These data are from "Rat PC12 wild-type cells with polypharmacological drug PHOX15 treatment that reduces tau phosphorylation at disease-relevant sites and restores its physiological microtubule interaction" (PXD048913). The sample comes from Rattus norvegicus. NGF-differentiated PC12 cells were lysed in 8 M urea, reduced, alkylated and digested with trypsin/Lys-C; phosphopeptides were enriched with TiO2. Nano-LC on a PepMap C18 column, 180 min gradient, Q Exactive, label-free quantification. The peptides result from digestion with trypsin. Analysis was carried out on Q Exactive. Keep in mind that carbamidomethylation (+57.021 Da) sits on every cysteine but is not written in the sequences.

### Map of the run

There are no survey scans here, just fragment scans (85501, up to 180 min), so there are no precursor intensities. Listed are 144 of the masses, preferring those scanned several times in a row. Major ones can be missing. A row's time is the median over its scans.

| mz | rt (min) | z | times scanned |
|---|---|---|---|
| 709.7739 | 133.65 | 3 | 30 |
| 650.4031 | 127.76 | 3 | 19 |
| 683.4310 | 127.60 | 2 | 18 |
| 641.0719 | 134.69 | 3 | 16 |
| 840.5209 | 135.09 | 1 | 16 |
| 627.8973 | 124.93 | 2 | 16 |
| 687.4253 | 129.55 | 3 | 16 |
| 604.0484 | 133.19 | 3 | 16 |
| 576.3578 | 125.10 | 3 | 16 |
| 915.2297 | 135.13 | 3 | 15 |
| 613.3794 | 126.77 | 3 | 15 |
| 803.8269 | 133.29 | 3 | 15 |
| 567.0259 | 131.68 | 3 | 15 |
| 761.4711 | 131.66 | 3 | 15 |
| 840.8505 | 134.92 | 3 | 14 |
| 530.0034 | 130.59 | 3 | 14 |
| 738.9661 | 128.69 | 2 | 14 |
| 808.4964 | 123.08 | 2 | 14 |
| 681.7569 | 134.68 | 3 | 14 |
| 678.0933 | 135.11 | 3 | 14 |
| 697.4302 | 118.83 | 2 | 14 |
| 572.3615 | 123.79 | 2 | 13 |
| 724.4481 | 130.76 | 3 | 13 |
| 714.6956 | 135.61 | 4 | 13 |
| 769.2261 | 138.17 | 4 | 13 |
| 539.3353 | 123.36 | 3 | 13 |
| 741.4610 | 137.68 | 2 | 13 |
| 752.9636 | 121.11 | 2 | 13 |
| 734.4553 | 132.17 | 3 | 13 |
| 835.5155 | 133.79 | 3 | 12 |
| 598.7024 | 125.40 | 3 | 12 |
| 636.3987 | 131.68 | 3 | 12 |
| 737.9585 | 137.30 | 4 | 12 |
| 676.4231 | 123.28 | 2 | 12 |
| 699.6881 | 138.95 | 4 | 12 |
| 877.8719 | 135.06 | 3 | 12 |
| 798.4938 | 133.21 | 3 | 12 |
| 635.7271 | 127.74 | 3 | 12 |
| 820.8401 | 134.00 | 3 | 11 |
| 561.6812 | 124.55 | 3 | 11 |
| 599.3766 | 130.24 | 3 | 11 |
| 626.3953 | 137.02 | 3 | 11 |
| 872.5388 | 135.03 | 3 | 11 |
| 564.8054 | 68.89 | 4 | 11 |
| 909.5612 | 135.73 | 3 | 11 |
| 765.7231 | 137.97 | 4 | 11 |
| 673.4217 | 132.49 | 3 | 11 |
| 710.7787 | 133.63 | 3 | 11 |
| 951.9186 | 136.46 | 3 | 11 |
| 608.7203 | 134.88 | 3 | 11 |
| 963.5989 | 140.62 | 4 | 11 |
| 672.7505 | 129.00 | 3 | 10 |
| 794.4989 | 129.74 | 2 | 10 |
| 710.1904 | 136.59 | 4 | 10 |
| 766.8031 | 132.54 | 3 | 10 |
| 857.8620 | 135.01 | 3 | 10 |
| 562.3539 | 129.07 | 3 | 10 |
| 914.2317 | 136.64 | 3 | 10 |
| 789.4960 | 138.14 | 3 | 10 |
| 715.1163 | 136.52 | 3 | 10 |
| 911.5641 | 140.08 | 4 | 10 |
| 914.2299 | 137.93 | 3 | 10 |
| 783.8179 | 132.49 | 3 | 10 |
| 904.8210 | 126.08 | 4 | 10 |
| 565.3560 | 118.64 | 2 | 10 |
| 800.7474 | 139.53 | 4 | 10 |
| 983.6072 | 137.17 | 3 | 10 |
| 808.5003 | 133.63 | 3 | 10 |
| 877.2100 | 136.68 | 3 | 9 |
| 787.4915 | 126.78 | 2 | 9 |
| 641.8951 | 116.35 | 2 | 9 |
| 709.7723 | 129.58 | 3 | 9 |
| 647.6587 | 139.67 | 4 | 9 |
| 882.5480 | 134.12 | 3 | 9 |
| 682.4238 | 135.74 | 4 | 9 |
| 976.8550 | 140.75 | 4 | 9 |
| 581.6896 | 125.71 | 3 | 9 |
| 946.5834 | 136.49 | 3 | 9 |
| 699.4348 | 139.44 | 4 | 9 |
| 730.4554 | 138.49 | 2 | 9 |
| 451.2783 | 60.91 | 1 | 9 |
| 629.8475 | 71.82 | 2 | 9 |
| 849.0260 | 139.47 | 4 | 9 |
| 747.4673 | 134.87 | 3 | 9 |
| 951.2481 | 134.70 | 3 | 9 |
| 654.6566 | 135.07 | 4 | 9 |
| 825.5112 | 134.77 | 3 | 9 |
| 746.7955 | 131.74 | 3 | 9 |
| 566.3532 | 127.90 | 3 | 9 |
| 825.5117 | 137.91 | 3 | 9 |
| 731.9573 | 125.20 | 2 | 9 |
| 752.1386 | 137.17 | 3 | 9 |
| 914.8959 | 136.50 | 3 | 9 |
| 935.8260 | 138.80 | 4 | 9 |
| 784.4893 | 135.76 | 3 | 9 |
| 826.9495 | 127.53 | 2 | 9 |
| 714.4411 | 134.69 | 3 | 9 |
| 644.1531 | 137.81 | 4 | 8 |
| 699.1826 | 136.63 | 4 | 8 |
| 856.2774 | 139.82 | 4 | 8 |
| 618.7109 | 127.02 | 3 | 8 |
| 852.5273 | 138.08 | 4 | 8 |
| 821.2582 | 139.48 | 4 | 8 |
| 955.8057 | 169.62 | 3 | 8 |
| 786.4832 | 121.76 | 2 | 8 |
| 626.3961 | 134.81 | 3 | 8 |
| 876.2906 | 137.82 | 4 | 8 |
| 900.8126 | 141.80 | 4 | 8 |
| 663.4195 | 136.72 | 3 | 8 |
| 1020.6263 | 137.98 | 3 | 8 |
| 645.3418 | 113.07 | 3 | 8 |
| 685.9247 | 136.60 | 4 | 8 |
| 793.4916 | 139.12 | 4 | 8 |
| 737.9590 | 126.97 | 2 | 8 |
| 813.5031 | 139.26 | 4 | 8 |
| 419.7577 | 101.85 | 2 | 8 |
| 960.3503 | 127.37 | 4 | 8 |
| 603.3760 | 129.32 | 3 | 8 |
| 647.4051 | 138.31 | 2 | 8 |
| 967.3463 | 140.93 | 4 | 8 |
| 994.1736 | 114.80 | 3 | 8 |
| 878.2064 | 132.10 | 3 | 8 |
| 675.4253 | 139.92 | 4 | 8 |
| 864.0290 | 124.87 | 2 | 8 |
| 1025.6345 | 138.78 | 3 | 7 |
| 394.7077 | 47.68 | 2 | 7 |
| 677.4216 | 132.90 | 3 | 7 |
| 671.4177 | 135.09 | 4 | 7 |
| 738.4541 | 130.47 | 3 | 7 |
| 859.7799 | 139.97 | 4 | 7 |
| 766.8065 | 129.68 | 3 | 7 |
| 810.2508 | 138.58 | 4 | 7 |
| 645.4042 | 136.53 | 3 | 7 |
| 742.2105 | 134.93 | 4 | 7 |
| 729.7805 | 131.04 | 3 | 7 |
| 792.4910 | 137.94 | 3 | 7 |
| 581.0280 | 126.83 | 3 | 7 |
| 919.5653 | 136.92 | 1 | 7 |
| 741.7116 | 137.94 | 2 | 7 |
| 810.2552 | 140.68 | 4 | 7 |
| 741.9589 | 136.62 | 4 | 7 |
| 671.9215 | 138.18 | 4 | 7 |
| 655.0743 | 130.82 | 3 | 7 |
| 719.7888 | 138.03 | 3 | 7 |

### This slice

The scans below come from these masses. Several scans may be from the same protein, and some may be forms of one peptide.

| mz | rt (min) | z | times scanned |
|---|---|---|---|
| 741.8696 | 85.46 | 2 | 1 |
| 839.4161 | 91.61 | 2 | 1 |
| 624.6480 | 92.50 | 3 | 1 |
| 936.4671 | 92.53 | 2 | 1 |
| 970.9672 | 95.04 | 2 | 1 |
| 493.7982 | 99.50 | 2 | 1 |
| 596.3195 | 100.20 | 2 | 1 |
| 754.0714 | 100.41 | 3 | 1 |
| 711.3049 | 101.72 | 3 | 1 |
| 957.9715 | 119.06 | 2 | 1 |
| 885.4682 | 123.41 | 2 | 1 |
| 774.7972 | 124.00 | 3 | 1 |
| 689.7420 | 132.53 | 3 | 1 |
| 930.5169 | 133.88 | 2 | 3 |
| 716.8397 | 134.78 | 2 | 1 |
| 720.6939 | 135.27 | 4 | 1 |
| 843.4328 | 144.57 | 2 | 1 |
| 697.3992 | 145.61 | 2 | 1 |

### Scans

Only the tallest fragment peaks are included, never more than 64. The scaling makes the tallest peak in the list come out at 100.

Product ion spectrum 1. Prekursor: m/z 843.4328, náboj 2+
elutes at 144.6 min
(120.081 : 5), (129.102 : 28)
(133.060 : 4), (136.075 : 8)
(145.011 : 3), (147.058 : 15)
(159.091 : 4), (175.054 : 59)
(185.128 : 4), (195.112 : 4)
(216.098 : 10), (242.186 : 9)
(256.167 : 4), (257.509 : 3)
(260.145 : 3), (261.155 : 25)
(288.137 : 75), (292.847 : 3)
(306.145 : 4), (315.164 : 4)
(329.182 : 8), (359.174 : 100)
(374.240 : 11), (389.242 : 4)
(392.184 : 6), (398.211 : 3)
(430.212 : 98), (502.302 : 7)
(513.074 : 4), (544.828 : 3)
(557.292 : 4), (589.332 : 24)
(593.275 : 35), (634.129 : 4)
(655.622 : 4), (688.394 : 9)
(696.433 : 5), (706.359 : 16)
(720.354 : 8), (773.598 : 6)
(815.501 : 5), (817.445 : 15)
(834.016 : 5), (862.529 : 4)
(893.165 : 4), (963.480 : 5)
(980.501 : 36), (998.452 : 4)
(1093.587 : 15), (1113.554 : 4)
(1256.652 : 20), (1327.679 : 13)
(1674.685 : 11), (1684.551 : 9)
Plausible peptides: {"[Carbamyl]-MLAAYLYEVSQLKN": 0.90}
Peak annotations: 133.06 -> y1, 261.16 -> y2, 374.24 -> y3, 502.30 -> y4, 589.33 -> y5, 688.39 -> y6, 817.45 -> y7, 980.50 -> y8, 1093.59 -> y9, 1256.65 -> y10, 1327.68 -> y11, 175.05 -> b1, 288.14 -> b2, 359.17 -> b3, 430.21 -> b4, 593.28 -> b5, 706.36 -> b6, 998.45 -> b8, 963.48 -> y8-NH3, 147.06 -> a1, 260.15 -> a2, 185.13 -> internal LA, 216.10 -> internal SQ, 242.19 -> internal LK, 256.17 -> internal LAA, 306.15 -> internal AAY, 315.16 -> internal VSQ, 329.18 -> internal SQL, 392.18 -> internal YEV, 136.08 -> imm. Y

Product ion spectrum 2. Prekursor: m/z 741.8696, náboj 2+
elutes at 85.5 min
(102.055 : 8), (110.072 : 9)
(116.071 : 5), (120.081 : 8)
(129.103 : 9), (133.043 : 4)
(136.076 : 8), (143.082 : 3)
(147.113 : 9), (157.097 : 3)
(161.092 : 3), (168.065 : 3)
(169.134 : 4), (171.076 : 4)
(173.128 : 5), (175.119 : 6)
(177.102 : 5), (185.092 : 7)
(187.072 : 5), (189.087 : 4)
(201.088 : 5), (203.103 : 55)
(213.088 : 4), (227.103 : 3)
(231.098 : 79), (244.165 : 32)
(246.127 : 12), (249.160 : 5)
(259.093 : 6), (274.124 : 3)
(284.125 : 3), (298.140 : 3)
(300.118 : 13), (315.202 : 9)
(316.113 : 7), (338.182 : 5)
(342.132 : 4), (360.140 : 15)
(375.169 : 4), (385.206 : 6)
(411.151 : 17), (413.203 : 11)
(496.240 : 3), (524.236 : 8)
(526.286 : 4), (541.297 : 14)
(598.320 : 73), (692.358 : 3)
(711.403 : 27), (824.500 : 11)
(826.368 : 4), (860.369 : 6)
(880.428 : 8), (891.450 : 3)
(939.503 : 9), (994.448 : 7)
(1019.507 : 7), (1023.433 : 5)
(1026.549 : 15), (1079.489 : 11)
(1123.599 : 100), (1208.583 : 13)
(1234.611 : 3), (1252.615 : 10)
Plausible peptides: {"TEEPSDLIGPEAPK": 0.99}
Peak annotations: 147.11 -> y1, 244.17 -> y2, 315.20 -> y3, 541.30 -> y5, 598.32 -> y6, 711.40 -> y7, 939.50 -> y9, 1026.55 -> y10, 1123.60 -> y11, 231.10 -> b2, 360.14 -> b3, 129.10 -> y1-H2O, 213.09 -> b2-H2O, 342.13 -> b3-H2O, 203.10 -> a2, 157.10 -> internal PS-CO, 185.09 -> internal PS, 201.09 -> internal EA, 227.10 -> internal EP, 259.09 -> internal EE, 284.13 -> internal GPE, 298.14 -> internal PEA, 300.12 -> internal PSD, 413.20 -> internal PSDL, 526.29 -> internal PSDLI, 102.06 -> imm. E

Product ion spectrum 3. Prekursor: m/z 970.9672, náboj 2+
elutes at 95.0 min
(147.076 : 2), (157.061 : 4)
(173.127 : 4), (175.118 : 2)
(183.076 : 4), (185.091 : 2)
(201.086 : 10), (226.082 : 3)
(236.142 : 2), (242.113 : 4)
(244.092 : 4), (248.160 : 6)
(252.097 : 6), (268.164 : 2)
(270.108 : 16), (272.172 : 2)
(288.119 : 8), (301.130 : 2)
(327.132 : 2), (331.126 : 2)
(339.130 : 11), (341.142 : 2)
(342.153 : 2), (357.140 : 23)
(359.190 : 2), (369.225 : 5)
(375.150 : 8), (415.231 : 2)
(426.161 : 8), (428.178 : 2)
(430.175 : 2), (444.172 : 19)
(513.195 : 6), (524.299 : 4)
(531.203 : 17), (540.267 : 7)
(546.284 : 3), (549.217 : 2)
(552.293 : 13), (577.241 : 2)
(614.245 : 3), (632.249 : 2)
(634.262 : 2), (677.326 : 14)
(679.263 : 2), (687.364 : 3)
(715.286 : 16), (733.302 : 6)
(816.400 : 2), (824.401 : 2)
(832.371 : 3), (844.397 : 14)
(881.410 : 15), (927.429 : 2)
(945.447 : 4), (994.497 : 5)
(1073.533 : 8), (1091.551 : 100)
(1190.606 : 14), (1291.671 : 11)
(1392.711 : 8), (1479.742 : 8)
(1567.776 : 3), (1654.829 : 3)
Plausible peptides: {"[Acetyl]-ASSSSSTTVPLGFHYETK": 0.99}
Peak annotations: 248.16 -> y2, 540.27 -> y4, 677.33 -> y5, 824.40 -> y6, 881.41 -> y7, 994.50 -> y8, 1091.55 -> y9, 546.28 -> y9++, 1190.61 -> y10, 1291.67 -> y11, 1392.71 -> y12, 1479.74 -> y13, 201.09 -> b2, 288.12 -> b3, 375.15 -> b4, 549.22 -> b6, 359.19 -> y3-H2O, 1073.53 -> y9-H2O, 183.08 -> b2-H2O, 270.11 -> b3-H2O, 357.14 -> b4-H2O, 444.17 -> b5-H2O, 531.20 -> b6-H2O, 632.25 -> b7-H2O, 733.30 -> b8-H2O, 832.37 -> b9-H2O, 268.16 -> internal PLG, 301.13 -> internal HY, 342.15 -> internal GFH, 415.23 -> internal PLGF, 430.18 -> internal HYE, 552.29 -> internal PLGFH, 577.24 -> internal FHYE

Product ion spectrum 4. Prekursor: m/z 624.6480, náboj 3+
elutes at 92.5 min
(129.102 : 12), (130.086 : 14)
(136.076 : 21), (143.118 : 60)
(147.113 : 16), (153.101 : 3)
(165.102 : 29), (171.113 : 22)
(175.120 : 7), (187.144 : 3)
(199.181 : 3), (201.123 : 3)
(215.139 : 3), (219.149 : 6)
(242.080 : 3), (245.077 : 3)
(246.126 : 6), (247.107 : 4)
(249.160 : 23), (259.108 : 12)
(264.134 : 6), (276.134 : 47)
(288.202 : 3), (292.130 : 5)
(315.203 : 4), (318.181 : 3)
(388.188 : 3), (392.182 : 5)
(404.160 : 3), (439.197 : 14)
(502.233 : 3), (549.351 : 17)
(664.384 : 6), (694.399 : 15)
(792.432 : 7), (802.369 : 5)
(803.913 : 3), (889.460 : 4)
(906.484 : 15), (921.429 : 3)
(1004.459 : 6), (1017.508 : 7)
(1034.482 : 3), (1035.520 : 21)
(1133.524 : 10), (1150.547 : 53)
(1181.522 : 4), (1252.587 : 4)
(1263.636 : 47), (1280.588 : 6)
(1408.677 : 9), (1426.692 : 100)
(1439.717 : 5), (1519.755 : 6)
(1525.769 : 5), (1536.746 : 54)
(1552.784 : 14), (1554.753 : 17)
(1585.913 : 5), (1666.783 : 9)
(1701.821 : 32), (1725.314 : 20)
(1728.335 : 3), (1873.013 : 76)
Plausible peptides: {"AVFQYIDENQDRFVK": 0.99}
Peak annotations: 147.11 -> y1, 549.35 -> y4, 664.38 -> y5, 792.43 -> y6, 906.48 -> y7, 1035.52 -> y8, 1150.55 -> y9, 1263.64 -> y10, 1426.69 -> y11, 1554.75 -> y12, 1701.82 -> y13, 171.11 -> b2, 318.18 -> b3, 129.10 -> y1-H2O, 130.09 -> y1-NH3, 889.46 -> y7-NH3, 1017.51 -> y8-H2O, 1133.52 -> y9-NH3, 1408.68 -> y11-H2O, 1536.75 -> y12-H2O, 153.10 -> b2-H2O, 143.12 -> a2, 245.08 -> internal DE, 264.13 -> internal QY-CO, 276.13 -> internal FQ, 292.13 -> internal QY, 392.18 -> internal YID, 439.20 -> internal FQY, 136.08 -> imm. Y

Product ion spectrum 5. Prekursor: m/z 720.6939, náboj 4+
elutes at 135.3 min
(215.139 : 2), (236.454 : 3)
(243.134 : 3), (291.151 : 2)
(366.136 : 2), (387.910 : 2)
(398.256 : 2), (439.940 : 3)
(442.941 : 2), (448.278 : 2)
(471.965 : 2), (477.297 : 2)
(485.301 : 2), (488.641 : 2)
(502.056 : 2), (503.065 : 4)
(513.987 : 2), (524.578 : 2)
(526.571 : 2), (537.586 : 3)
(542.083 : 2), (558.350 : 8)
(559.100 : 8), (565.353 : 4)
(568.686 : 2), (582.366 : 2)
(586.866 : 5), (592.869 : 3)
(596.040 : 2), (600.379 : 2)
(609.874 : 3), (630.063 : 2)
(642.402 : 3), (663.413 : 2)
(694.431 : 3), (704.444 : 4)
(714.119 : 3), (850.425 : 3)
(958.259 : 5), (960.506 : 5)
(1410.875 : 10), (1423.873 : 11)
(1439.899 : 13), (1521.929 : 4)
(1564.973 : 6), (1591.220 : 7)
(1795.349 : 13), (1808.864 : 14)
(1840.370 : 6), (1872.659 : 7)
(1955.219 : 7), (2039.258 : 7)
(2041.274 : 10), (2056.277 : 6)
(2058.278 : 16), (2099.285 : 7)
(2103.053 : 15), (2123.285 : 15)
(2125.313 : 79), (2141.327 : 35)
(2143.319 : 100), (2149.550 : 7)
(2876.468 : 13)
Plausible peptides: no reliable match

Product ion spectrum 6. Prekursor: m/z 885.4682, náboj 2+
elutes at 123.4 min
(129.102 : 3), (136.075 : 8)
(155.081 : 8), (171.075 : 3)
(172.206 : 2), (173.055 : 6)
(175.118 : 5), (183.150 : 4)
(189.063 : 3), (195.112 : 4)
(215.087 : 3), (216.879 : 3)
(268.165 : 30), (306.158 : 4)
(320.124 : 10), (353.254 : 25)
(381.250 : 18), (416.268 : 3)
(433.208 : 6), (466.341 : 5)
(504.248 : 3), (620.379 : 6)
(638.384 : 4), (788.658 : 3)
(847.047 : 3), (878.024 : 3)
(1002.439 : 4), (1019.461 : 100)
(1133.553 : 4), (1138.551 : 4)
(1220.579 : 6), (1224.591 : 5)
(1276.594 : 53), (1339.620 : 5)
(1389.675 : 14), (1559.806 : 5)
Plausible peptides: {"LPGLIGSIPGPFGEEMR": 0.99}
Peak annotations: 175.12 -> y1, 306.16 -> y2, 1019.46 -> y9, 1276.59 -> y12, 1389.68 -> y13, 268.17 -> b3, 381.25 -> b4, 638.38 -> b7, 1002.44 -> y9-NH3, 620.38 -> b7-H2O, 183.15 -> a2, 353.25 -> a4, 155.08 -> internal PG

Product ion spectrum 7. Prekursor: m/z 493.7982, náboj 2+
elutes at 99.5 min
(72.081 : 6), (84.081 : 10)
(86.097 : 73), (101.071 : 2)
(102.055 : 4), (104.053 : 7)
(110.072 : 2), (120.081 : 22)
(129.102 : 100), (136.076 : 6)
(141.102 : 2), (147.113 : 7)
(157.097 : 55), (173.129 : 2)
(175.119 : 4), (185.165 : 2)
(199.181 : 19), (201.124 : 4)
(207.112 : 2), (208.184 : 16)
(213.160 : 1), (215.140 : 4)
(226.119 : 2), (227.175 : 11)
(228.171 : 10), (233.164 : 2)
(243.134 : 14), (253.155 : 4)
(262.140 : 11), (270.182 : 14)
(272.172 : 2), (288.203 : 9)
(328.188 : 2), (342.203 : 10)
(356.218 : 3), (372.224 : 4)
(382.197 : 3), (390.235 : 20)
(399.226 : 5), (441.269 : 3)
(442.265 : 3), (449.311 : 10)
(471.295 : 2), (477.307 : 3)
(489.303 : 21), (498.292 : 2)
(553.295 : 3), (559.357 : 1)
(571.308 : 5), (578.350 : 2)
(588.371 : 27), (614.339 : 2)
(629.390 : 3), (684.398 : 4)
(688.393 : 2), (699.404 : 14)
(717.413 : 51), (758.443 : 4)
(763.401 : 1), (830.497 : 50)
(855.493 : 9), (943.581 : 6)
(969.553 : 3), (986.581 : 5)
Plausible peptides: {"GVLDLVKDK": 0.65}
Peak annotations: 147.11 -> y1, 262.14 -> y2, 390.24 -> y3, 489.30 -> y4, 717.41 -> y6, 830.50 -> y7, 157.10 -> b2, 270.18 -> b3, 498.29 -> b5, 372.22 -> y3-H2O, 471.30 -> y4-H2O, 699.40 -> y6-H2O, 129.10 -> a2, 986.58 -> p, 185.17 -> internal VL-CO, 213.16 -> internal VL, 228.17 -> internal VK, 328.19 -> internal VLD, 342.20 -> internal LDL, 441.27 -> internal VLDL, 72.08 -> imm. V, 84.08 -> imm. K-NH3, 86.10 -> imm. L/I

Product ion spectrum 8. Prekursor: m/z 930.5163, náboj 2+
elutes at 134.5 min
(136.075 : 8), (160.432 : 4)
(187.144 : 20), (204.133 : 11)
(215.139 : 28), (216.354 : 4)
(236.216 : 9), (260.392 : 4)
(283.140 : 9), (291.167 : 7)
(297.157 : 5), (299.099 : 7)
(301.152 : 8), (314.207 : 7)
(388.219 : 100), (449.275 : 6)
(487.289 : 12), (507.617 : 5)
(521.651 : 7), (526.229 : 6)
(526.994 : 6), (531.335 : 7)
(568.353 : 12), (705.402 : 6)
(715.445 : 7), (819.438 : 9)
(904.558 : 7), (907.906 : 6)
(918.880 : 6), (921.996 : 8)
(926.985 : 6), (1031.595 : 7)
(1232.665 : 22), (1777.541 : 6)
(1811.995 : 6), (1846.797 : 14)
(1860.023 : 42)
Plausible peptides: {"TLVNSISNLVNAFVPSGK": 0.99}
Peak annotations: 204.13 -> y2, 291.17 -> y3, 388.22 -> y4, 487.29 -> y5, 705.40 -> y7, 819.44 -> y8, 1031.60 -> y10, 1232.67 -> y12, 215.14 -> b2, 314.21 -> b3, 187.14 -> a2, 922.00 -> p-NH3++, 1860.02 -> p, 283.14 -> internal VNS-H2O, 301.15 -> internal VNS

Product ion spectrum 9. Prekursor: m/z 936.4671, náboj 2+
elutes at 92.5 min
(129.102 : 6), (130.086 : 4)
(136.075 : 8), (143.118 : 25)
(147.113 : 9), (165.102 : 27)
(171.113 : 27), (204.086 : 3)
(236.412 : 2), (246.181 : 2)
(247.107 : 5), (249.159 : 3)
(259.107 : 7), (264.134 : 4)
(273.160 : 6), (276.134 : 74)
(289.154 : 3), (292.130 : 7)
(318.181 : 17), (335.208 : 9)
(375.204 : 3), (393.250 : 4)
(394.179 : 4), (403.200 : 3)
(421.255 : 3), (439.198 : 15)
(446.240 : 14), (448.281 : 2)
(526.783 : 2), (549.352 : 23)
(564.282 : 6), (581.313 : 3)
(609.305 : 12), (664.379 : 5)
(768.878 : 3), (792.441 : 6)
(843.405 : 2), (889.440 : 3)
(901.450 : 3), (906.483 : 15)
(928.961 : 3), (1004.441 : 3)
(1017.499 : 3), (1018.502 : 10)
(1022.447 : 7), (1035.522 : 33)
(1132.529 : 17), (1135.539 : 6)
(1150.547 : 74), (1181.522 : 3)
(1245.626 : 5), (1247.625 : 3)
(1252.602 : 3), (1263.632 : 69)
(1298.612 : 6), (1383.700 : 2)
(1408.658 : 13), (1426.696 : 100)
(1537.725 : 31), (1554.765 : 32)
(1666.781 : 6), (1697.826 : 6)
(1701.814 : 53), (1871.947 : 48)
Same neutral mass as scan 4, at another charge and at about the same time. The peaks in common include scan 4's y6, y7, y8, y9, y10, y11, y12 and y13.
Plausible peptides: {"AVFQYIDENQDRFVK": 0.99}
Peak annotations: 147.11 -> y1, 246.18 -> y2, 393.25 -> y3, 549.35 -> y4, 664.38 -> y5, 792.44 -> y6, 906.48 -> y7, 1035.52 -> y8, 1150.55 -> y9, 1263.63 -> y10, 1426.70 -> y11, 1554.77 -> y12, 1701.81 -> y13, 171.11 -> b2, 318.18 -> b3, 446.24 -> b4, 609.31 -> b5, 129.10 -> y1-H2O, 130.09 -> y1-NH3, 1018.50 -> y8-NH3, 1132.53 -> y9-H2O, 1245.63 -> y10-H2O, 1537.73 -> y12-NH3, 768.88 -> y12-H2O++, 143.12 -> a2, 581.31 -> a5, 264.13 -> internal QY-CO, 276.13 -> internal FQ, 292.13 -> internal QY, 375.20 -> internal VFQ, 439.20 -> internal FQY, 136.08 -> imm. Y

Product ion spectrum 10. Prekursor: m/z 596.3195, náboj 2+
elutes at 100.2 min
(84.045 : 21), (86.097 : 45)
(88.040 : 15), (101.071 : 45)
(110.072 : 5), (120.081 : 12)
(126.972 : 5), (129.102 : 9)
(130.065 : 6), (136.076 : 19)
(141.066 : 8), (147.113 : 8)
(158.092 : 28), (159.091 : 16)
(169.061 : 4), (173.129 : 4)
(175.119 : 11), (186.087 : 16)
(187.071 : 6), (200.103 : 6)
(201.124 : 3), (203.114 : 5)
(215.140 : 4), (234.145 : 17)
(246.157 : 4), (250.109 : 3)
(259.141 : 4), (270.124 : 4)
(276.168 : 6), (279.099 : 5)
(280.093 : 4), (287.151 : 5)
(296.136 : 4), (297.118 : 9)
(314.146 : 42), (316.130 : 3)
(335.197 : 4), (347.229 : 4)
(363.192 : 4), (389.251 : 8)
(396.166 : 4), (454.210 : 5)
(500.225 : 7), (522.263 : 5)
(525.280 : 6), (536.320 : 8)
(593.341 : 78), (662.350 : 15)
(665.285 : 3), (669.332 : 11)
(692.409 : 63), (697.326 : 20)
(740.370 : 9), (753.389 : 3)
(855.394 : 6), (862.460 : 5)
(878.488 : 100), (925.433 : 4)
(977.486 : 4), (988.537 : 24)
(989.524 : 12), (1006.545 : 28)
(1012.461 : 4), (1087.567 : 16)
Plausible peptides: {"NAQWVGFITR": 0.99}
Peak annotations: 175.12 -> y1, 276.17 -> y2, 389.25 -> y3, 536.32 -> y4, 593.34 -> y5, 692.41 -> y6, 878.49 -> y7, 1006.55 -> y8, 186.09 -> b2, 314.15 -> b3, 500.23 -> b4, 259.14 -> y2-NH3, 988.54 -> y8-H2O, 989.52 -> y8-NH3, 169.06 -> b2-NH3, 296.14 -> b3-H2O, 297.12 -> b3-NH3, 158.09 -> a2, 200.10 -> internal AQ, 215.14 -> internal IT, 84.05 -> imm. Q-NH3, 86.10 -> imm. L/I, 101.07 -> imm. Q, 120.08 -> imm. F, 159.09 -> imm. W

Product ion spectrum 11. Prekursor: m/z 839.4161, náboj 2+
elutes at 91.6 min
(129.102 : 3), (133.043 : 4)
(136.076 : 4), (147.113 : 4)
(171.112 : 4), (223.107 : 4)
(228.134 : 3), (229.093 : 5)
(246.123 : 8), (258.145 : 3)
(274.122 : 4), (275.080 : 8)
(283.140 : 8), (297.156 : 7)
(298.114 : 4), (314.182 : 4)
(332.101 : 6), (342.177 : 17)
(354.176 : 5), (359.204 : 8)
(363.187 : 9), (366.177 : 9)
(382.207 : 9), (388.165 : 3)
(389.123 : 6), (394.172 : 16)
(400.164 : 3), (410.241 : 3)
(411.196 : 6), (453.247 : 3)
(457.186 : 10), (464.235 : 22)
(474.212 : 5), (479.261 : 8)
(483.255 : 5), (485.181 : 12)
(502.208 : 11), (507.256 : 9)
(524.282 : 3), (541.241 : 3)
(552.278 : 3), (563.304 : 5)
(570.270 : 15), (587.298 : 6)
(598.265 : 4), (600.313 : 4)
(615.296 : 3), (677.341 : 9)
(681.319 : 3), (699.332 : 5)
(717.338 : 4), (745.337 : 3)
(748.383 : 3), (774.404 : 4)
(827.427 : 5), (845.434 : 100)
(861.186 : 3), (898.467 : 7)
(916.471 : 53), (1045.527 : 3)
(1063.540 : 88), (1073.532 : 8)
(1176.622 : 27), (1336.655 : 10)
Plausible peptides: {"LGGNCIFAPANVTSEK": 0.99}
Peak annotations: 147.11 -> y1, 363.19 -> y3, 464.24 -> y4, 563.30 -> y5, 677.34 -> y6, 748.38 -> y7, 845.43 -> y8, 916.47 -> y9, 1063.54 -> y10, 1176.62 -> y11, 1336.66 -> y12, 171.11 -> b2, 228.13 -> b3, 342.18 -> b4, 502.21 -> b5, 615.30 -> b6, 129.10 -> y1-H2O, 258.15 -> y2-H2O, 827.43 -> y8-H2O, 898.47 -> y9-H2O, 1045.53 -> y10-H2O, 717.34 -> y13-NH3++, 485.18 -> b5-NH3, 598.27 -> b6-NH3, 745.34 -> b7-NH3, 314.18 -> a4, 474.21 -> a5, 587.30 -> a6, 229.09 -> internal GGN, 274.12 -> internal CI, 275.08 -> internal NC, 283.14 -> internal PAN, 332.10 -> internal GNC, 354.18 -> internal APAN, 382.21 -> internal PANV, 388.17 -> internal NCI, 389.12 -> internal GGNC, 483.26 -> internal PANVT, 133.04 -> imm. C(cam)

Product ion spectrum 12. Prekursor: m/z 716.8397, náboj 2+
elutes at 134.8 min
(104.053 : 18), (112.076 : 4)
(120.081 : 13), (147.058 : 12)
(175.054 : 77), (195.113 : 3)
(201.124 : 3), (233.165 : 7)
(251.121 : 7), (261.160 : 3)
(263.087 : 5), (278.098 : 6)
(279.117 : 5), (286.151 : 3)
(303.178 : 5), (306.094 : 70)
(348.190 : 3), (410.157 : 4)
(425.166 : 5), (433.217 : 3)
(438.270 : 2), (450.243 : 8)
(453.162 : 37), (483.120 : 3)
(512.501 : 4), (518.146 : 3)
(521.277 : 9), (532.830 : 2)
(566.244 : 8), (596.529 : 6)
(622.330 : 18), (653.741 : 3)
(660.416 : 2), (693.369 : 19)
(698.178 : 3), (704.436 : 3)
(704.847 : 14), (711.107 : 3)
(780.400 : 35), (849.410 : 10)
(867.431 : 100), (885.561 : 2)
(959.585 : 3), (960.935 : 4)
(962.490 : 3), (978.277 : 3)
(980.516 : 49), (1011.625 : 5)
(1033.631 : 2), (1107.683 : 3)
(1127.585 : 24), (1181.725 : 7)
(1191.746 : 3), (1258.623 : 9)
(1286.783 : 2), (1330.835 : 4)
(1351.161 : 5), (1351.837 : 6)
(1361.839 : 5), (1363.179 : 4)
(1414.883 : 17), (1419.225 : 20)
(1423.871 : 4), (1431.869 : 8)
Plausible peptides: {"[Carbamyl]-MMFLSSATAFQR": 0.90}
Peak annotations: 303.18 -> y2, 450.24 -> y3, 622.33 -> y5, 693.37 -> y6, 780.40 -> y7, 867.43 -> y8, 980.52 -> y9, 1127.59 -> y10, 1258.62 -> y11, 175.05 -> b1, 306.09 -> b2, 453.16 -> b3, 566.24 -> b4, 286.15 -> y2-NH3, 433.22 -> y3-NH3, 147.06 -> a1, 278.10 -> a2, 425.17 -> a3, 201.12 -> internal LS, 233.17 -> internal FL-CO, 251.12 -> internal MF-CO, 261.16 -> internal FL, 279.12 -> internal MF, 348.19 -> internal FLS, 104.05 -> imm. M, 120.08 -> imm. F

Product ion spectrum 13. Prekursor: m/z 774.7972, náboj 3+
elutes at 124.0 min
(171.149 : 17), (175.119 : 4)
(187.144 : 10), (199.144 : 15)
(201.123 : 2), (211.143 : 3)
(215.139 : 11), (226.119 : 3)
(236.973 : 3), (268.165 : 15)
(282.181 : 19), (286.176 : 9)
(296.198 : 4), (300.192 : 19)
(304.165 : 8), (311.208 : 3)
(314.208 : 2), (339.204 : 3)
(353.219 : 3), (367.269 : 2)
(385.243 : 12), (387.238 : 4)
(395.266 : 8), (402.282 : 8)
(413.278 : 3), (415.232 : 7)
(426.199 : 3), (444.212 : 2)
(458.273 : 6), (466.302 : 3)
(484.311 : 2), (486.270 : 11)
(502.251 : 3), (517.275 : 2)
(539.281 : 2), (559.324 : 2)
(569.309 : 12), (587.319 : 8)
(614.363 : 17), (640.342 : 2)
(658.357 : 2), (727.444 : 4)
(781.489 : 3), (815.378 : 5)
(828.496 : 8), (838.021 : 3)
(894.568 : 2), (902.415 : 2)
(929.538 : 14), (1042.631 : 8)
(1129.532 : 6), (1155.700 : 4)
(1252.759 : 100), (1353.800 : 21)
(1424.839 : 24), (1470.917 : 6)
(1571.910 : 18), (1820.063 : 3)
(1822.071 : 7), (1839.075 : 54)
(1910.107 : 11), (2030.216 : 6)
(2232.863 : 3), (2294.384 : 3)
Plausible peptides: {"VVTIAPGLFATPLLTTLPDKVR": 0.99}
Peak annotations: 175.12 -> y1, 402.28 -> y3, 614.36 -> y5, 727.44 -> y6, 828.50 -> y7, 929.54 -> y8, 1042.63 -> y9, 1155.70 -> y10, 1252.76 -> y11, 1353.80 -> y12, 1424.84 -> y13, 1571.91 -> y14, 1839.08 -> y17, 1910.11 -> y18, 199.14 -> b2, 300.19 -> b3, 413.28 -> b4, 484.31 -> b5, 282.18 -> b3-H2O, 395.27 -> b4-H2O, 466.30 -> b5-H2O, 171.15 -> a2, 187.14 -> internal TI-CO, 201.12 -> internal VT, 211.14 -> internal PL, 215.14 -> internal TI, 226.12 -> internal APG, 268.17 -> internal PGL, 286.18 -> internal TIA, 296.20 -> internal VTI-H2O, 314.21 -> internal VTI, 339.20 -> internal IAPG, 385.24 -> internal VTIA, 415.23 -> internal PGLF, 486.27 -> internal PGLFA, 587.32 -> internal PGLFAT

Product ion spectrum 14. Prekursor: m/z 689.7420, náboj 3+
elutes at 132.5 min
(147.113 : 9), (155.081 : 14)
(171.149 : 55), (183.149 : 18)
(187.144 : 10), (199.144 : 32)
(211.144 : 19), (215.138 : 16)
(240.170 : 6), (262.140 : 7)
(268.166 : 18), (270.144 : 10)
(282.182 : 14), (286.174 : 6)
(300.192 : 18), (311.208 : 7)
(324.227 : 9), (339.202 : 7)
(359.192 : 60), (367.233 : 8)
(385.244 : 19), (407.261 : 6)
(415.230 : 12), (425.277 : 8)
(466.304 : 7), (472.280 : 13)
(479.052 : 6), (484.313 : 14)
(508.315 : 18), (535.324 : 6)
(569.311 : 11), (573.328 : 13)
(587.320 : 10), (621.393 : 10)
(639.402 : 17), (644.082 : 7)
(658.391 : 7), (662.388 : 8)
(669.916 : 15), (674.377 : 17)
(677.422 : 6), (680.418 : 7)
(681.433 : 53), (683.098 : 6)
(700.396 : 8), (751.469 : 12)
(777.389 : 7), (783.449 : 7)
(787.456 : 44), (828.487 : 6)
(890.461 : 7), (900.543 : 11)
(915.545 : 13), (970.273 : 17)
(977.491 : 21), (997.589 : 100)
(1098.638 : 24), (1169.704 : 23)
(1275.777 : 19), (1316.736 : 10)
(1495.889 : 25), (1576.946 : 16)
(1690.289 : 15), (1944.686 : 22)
Compared with scan 13, the neutral mass is about 255.17 Da lighter. The peaks in common include that scan's b2, b3 and b5. Shifted by that mass: that scan's y3 to 147.11 (y1 here), y5 to 359.19 (y3 here), y6 to 472.28 (y4 here), y7 to 573.33 (y5 here), y8 to 674.38 (y6 here).
Plausible peptides: {"VVTIAPGLFATPLLTTLPDK": 0.99}
Peak annotations: 147.11 -> y1, 262.14 -> y2, 359.19 -> y3, 472.28 -> y4, 573.33 -> y5, 674.38 -> y6, 787.46 -> y7, 900.54 -> y8, 997.59 -> y9, 1098.64 -> y10, 1316.74 -> y12, 199.14 -> b2, 300.19 -> b3, 484.31 -> b5, 751.47 -> b8, 783.45 -> y15-H2O++, 282.18 -> b3-H2O, 466.30 -> b5-H2O, 171.15 -> a2, 155.08 -> internal PG, 183.15 -> internal PL-CO, 187.14 -> internal TI-CO, 211.14 -> internal PL, 215.14 -> internal TI, 268.17 -> internal PGL, 270.14 -> internal ATP, 286.17 -> internal TIA, 324.23 -> internal PLL, 339.20 -> internal IAPG, 385.24 -> internal VTIA, 425.28 -> internal TPLL, 587.32 -> internal PGLFAT

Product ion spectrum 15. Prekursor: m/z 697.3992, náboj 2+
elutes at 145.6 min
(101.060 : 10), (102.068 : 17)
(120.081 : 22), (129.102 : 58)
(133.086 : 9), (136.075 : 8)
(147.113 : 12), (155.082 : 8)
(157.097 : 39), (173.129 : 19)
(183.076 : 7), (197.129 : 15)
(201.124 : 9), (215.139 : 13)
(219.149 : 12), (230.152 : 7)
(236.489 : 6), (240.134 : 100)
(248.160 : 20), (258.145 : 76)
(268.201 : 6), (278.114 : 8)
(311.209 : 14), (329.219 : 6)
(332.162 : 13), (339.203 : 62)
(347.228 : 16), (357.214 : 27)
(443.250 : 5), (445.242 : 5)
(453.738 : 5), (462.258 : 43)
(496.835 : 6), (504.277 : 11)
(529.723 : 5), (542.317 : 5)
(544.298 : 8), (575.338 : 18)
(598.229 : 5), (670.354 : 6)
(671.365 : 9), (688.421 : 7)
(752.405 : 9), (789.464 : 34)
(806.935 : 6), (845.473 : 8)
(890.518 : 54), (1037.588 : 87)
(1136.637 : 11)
Plausible peptides: {"[Carbamyl]-LTVFTTLIDVTK": 0.90}
Peak annotations: 147.11 -> y1, 248.16 -> y2, 347.23 -> y3, 462.26 -> y4, 575.34 -> y5, 688.42 -> y6, 789.46 -> y7, 890.52 -> y8, 1037.59 -> y9, 1136.64 -> y10, 157.10 -> b1, 258.15 -> b2, 357.21 -> b3, 504.28 -> b4, 240.13 -> b2-H2O, 339.20 -> b3-H2O, 129.10 -> a1, 230.15 -> a2, 329.22 -> a3, 173.13 -> internal TV-CO, 197.13 -> internal TL-H2O, 201.12 -> internal TV, 215.14 -> internal TL, 443.25 -> internal TLID, 120.08 -> imm. F

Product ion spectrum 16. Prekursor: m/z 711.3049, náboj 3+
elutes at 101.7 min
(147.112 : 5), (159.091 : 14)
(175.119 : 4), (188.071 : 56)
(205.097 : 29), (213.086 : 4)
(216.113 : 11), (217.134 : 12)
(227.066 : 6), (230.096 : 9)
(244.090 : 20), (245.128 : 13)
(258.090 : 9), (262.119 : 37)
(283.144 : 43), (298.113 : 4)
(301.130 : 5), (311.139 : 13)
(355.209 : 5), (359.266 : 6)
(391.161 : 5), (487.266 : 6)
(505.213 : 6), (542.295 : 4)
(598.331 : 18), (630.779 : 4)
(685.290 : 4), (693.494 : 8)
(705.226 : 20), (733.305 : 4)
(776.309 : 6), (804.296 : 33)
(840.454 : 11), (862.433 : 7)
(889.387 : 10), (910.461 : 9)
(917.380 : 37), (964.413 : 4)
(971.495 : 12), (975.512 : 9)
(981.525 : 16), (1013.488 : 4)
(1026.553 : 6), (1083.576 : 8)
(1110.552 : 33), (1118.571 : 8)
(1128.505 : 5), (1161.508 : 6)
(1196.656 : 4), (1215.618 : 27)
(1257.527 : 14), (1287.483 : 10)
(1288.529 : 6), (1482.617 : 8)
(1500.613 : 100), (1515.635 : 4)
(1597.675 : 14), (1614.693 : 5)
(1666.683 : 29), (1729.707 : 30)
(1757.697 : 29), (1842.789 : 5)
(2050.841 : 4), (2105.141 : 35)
Plausible peptides: {"DQFESHLRDCPDPCIGW": 0.99}
Peak annotations: 205.10 -> y1, 262.12 -> y2, 244.09 -> b2, 391.16 -> b3, 1013.49 -> b8, 1128.51 -> b9, 1288.53 -> b10, 1500.61 -> b12, 1597.68 -> b13, 1757.70 -> b14, 964.41 -> b16++, 1257.53 -> y10-H2O, 227.07 -> b2-NH3, 1482.62 -> b12-H2O, 1729.71 -> a14, 159.09 -> imm. W
Probably co-isolated: HYECDVLPFMEIGSVAHK, 3+, precursor 711.34. Ions: 147.11 -> y1, 301.13 -> b2, 355.21 -> y3, 598.33 -> y6, 705.23 -> b5, 804.30 -> b6, 840.45 -> y8, 917.38 -> b7, 971.50 -> y9, 1118.57 -> y10, 1161.51 -> b9, 1215.62 -> y11

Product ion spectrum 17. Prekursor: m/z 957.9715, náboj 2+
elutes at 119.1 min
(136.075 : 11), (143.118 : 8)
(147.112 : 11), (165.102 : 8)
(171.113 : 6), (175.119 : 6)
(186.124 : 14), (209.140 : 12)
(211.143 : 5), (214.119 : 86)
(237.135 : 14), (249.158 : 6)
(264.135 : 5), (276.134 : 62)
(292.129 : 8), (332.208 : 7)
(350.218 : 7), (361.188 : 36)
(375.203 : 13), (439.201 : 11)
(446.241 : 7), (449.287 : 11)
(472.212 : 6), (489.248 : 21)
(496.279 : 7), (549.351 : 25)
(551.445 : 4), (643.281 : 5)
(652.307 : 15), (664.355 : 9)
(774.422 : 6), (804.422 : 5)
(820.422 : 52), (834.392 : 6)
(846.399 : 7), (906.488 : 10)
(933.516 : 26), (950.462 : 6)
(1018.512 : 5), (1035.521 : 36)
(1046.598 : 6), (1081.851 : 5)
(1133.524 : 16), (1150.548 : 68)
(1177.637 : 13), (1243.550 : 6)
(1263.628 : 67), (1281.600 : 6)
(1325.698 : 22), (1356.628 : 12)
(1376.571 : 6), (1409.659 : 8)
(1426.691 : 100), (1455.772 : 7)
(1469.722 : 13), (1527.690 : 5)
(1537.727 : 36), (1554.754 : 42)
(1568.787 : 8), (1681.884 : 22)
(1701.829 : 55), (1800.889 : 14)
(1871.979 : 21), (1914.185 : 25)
Relative to scan 4, this peptide measures about 43.01 Da heavier. Recurring here: that scan's y4, y7, y8, y9, y10, y11, y12 and y13. Moved by the same mass: scan 4's b2 to 214.12, b3 to 361.19.
Plausible peptides: {"[Carbamyl]-AVFQYIDENQDRFVK": 0.85}
Peak annotations: 147.11 -> y1, 549.35 -> y4, 906.49 -> y7, 1035.52 -> y8, 1150.55 -> y9, 1263.63 -> y10, 1426.69 -> y11, 1554.75 -> y12, 1701.83 -> y13, 1800.89 -> y14, 214.12 -> b2, 361.19 -> b3, 489.25 -> b4, 652.31 -> b5, 774.42 -> y6-H2O, 1018.51 -> y8-NH3, 1133.52 -> y9-NH3, 1409.66 -> y11-NH3, 1537.73 -> y12-NH3, 472.21 -> b4-NH3, 186.12 -> a2, 264.14 -> internal QY-CO, 276.13 -> internal FQ, 292.13 -> internal QY, 375.20 -> internal VFQ, 439.20 -> internal FQY, 136.08 -> imm. Y

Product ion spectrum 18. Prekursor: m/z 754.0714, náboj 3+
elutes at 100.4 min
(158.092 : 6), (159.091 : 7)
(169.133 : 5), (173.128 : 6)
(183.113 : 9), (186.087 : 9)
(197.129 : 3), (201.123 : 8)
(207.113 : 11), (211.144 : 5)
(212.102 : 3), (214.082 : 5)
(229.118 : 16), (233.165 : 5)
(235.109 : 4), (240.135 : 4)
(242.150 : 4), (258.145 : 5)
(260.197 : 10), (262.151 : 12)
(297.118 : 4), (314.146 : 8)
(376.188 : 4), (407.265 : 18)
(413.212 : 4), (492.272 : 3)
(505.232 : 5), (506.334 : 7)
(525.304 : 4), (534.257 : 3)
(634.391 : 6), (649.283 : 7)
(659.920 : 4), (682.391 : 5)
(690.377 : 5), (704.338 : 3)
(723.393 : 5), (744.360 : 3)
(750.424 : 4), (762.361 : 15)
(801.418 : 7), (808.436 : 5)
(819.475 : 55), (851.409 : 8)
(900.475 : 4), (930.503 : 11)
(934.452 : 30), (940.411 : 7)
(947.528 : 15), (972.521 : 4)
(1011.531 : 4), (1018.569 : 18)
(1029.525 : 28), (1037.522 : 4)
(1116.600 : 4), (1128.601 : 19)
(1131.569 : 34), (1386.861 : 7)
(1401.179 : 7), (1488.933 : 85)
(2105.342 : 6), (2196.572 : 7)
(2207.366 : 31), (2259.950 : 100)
Plausible peptides: {"IDFEKEPLGVNAQGQQVFLK": 0.99}
Peak annotations: 260.20 -> y2, 407.27 -> y3, 506.33 -> y4, 634.39 -> y5, 819.48 -> y7, 947.53 -> y8, 1018.57 -> y9, 229.12 -> b2, 376.19 -> b3, 505.23 -> b4, 762.36 -> b6, 972.52 -> b8, 1029.53 -> b9, 1128.60 -> b10, 930.50 -> y8-NH3, 744.36 -> b6-H2O, 1011.53 -> b9-H2O, 201.12 -> a2, 314.15 -> internal NAQ, 413.21 -> internal VNAQ, 534.26 -> internal FEKE

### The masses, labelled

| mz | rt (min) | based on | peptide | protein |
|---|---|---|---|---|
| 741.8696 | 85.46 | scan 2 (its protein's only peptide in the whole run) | TEEPSDLIGPEAPK | Nkap (rests on one peptide) |
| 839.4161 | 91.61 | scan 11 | LGGNCIFAPANVTSEK | Hsd17b10 |
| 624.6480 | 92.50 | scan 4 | AVFQYIDENQDRFVK | Cndp2 |
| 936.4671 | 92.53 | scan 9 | AVFQYIDENQDRFVK | Cndp2 |
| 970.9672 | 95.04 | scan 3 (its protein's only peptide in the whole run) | [Acetyl]-ASSSSSTTVPLGFHYETK | Bcl2l13 (rests on one peptide) |
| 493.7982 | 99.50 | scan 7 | GVLDLVKDK (uncertain) | - |
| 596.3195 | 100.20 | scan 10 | NAQWVGFITR | Asah1 |
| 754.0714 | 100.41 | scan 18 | IDFEKEPLGVNAQGQQVFLK | Aco1 |
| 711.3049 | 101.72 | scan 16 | DQFESHLRDCPDPCIGW | Asah1 |
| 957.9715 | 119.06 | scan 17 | [Carbamyl]-AVFQYIDENQDRFVK | Cndp2 |
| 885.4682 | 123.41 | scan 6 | LPGLIGSIPGPFGEEMR | Asah1 |
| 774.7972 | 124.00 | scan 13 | VVTIAPGLFATPLLTTLPDKVR | Hsd17b10 |
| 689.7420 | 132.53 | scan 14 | VVTIAPGLFATPLLTTLPDK | Hsd17b10 |
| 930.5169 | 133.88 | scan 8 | TLVNSISNLVNAFVPSGK | Asah1 |
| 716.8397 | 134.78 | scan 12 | [Carbamyl]-MMFLSSATAFQR | Mgst1 |
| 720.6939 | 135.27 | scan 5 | unknown | - |
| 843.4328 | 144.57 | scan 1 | [Carbamyl]-MLAAYLYEVSQLKN | Cndp2 |
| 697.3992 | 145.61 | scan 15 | [Carbamyl]-LTVFTTLIDVTK | Asah1 |

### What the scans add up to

- Scans 1, 4, 9 and 17: 2 peptides of Cytosolic non-specific dipeptidase (Cndp2, Q6Q0N1). These scans cover residues 6-20 and 462-475 of its 475 residues.
- Scans 6, 8, 10, 15 and 16: 5 peptides of Acid ceramidase (Asah1, Q6P7S1). These scans cover residues 74-91, 100-116, 244-253 and 366-394 of its 394 residues.
- Scans 11, 13 and 14: 3 peptides of 3-hydroxyacyl-CoA dehydrogenase type-2 (Hsd17b10, O70351). These scans cover residues 54-69 and 193-214 of its 261 residues.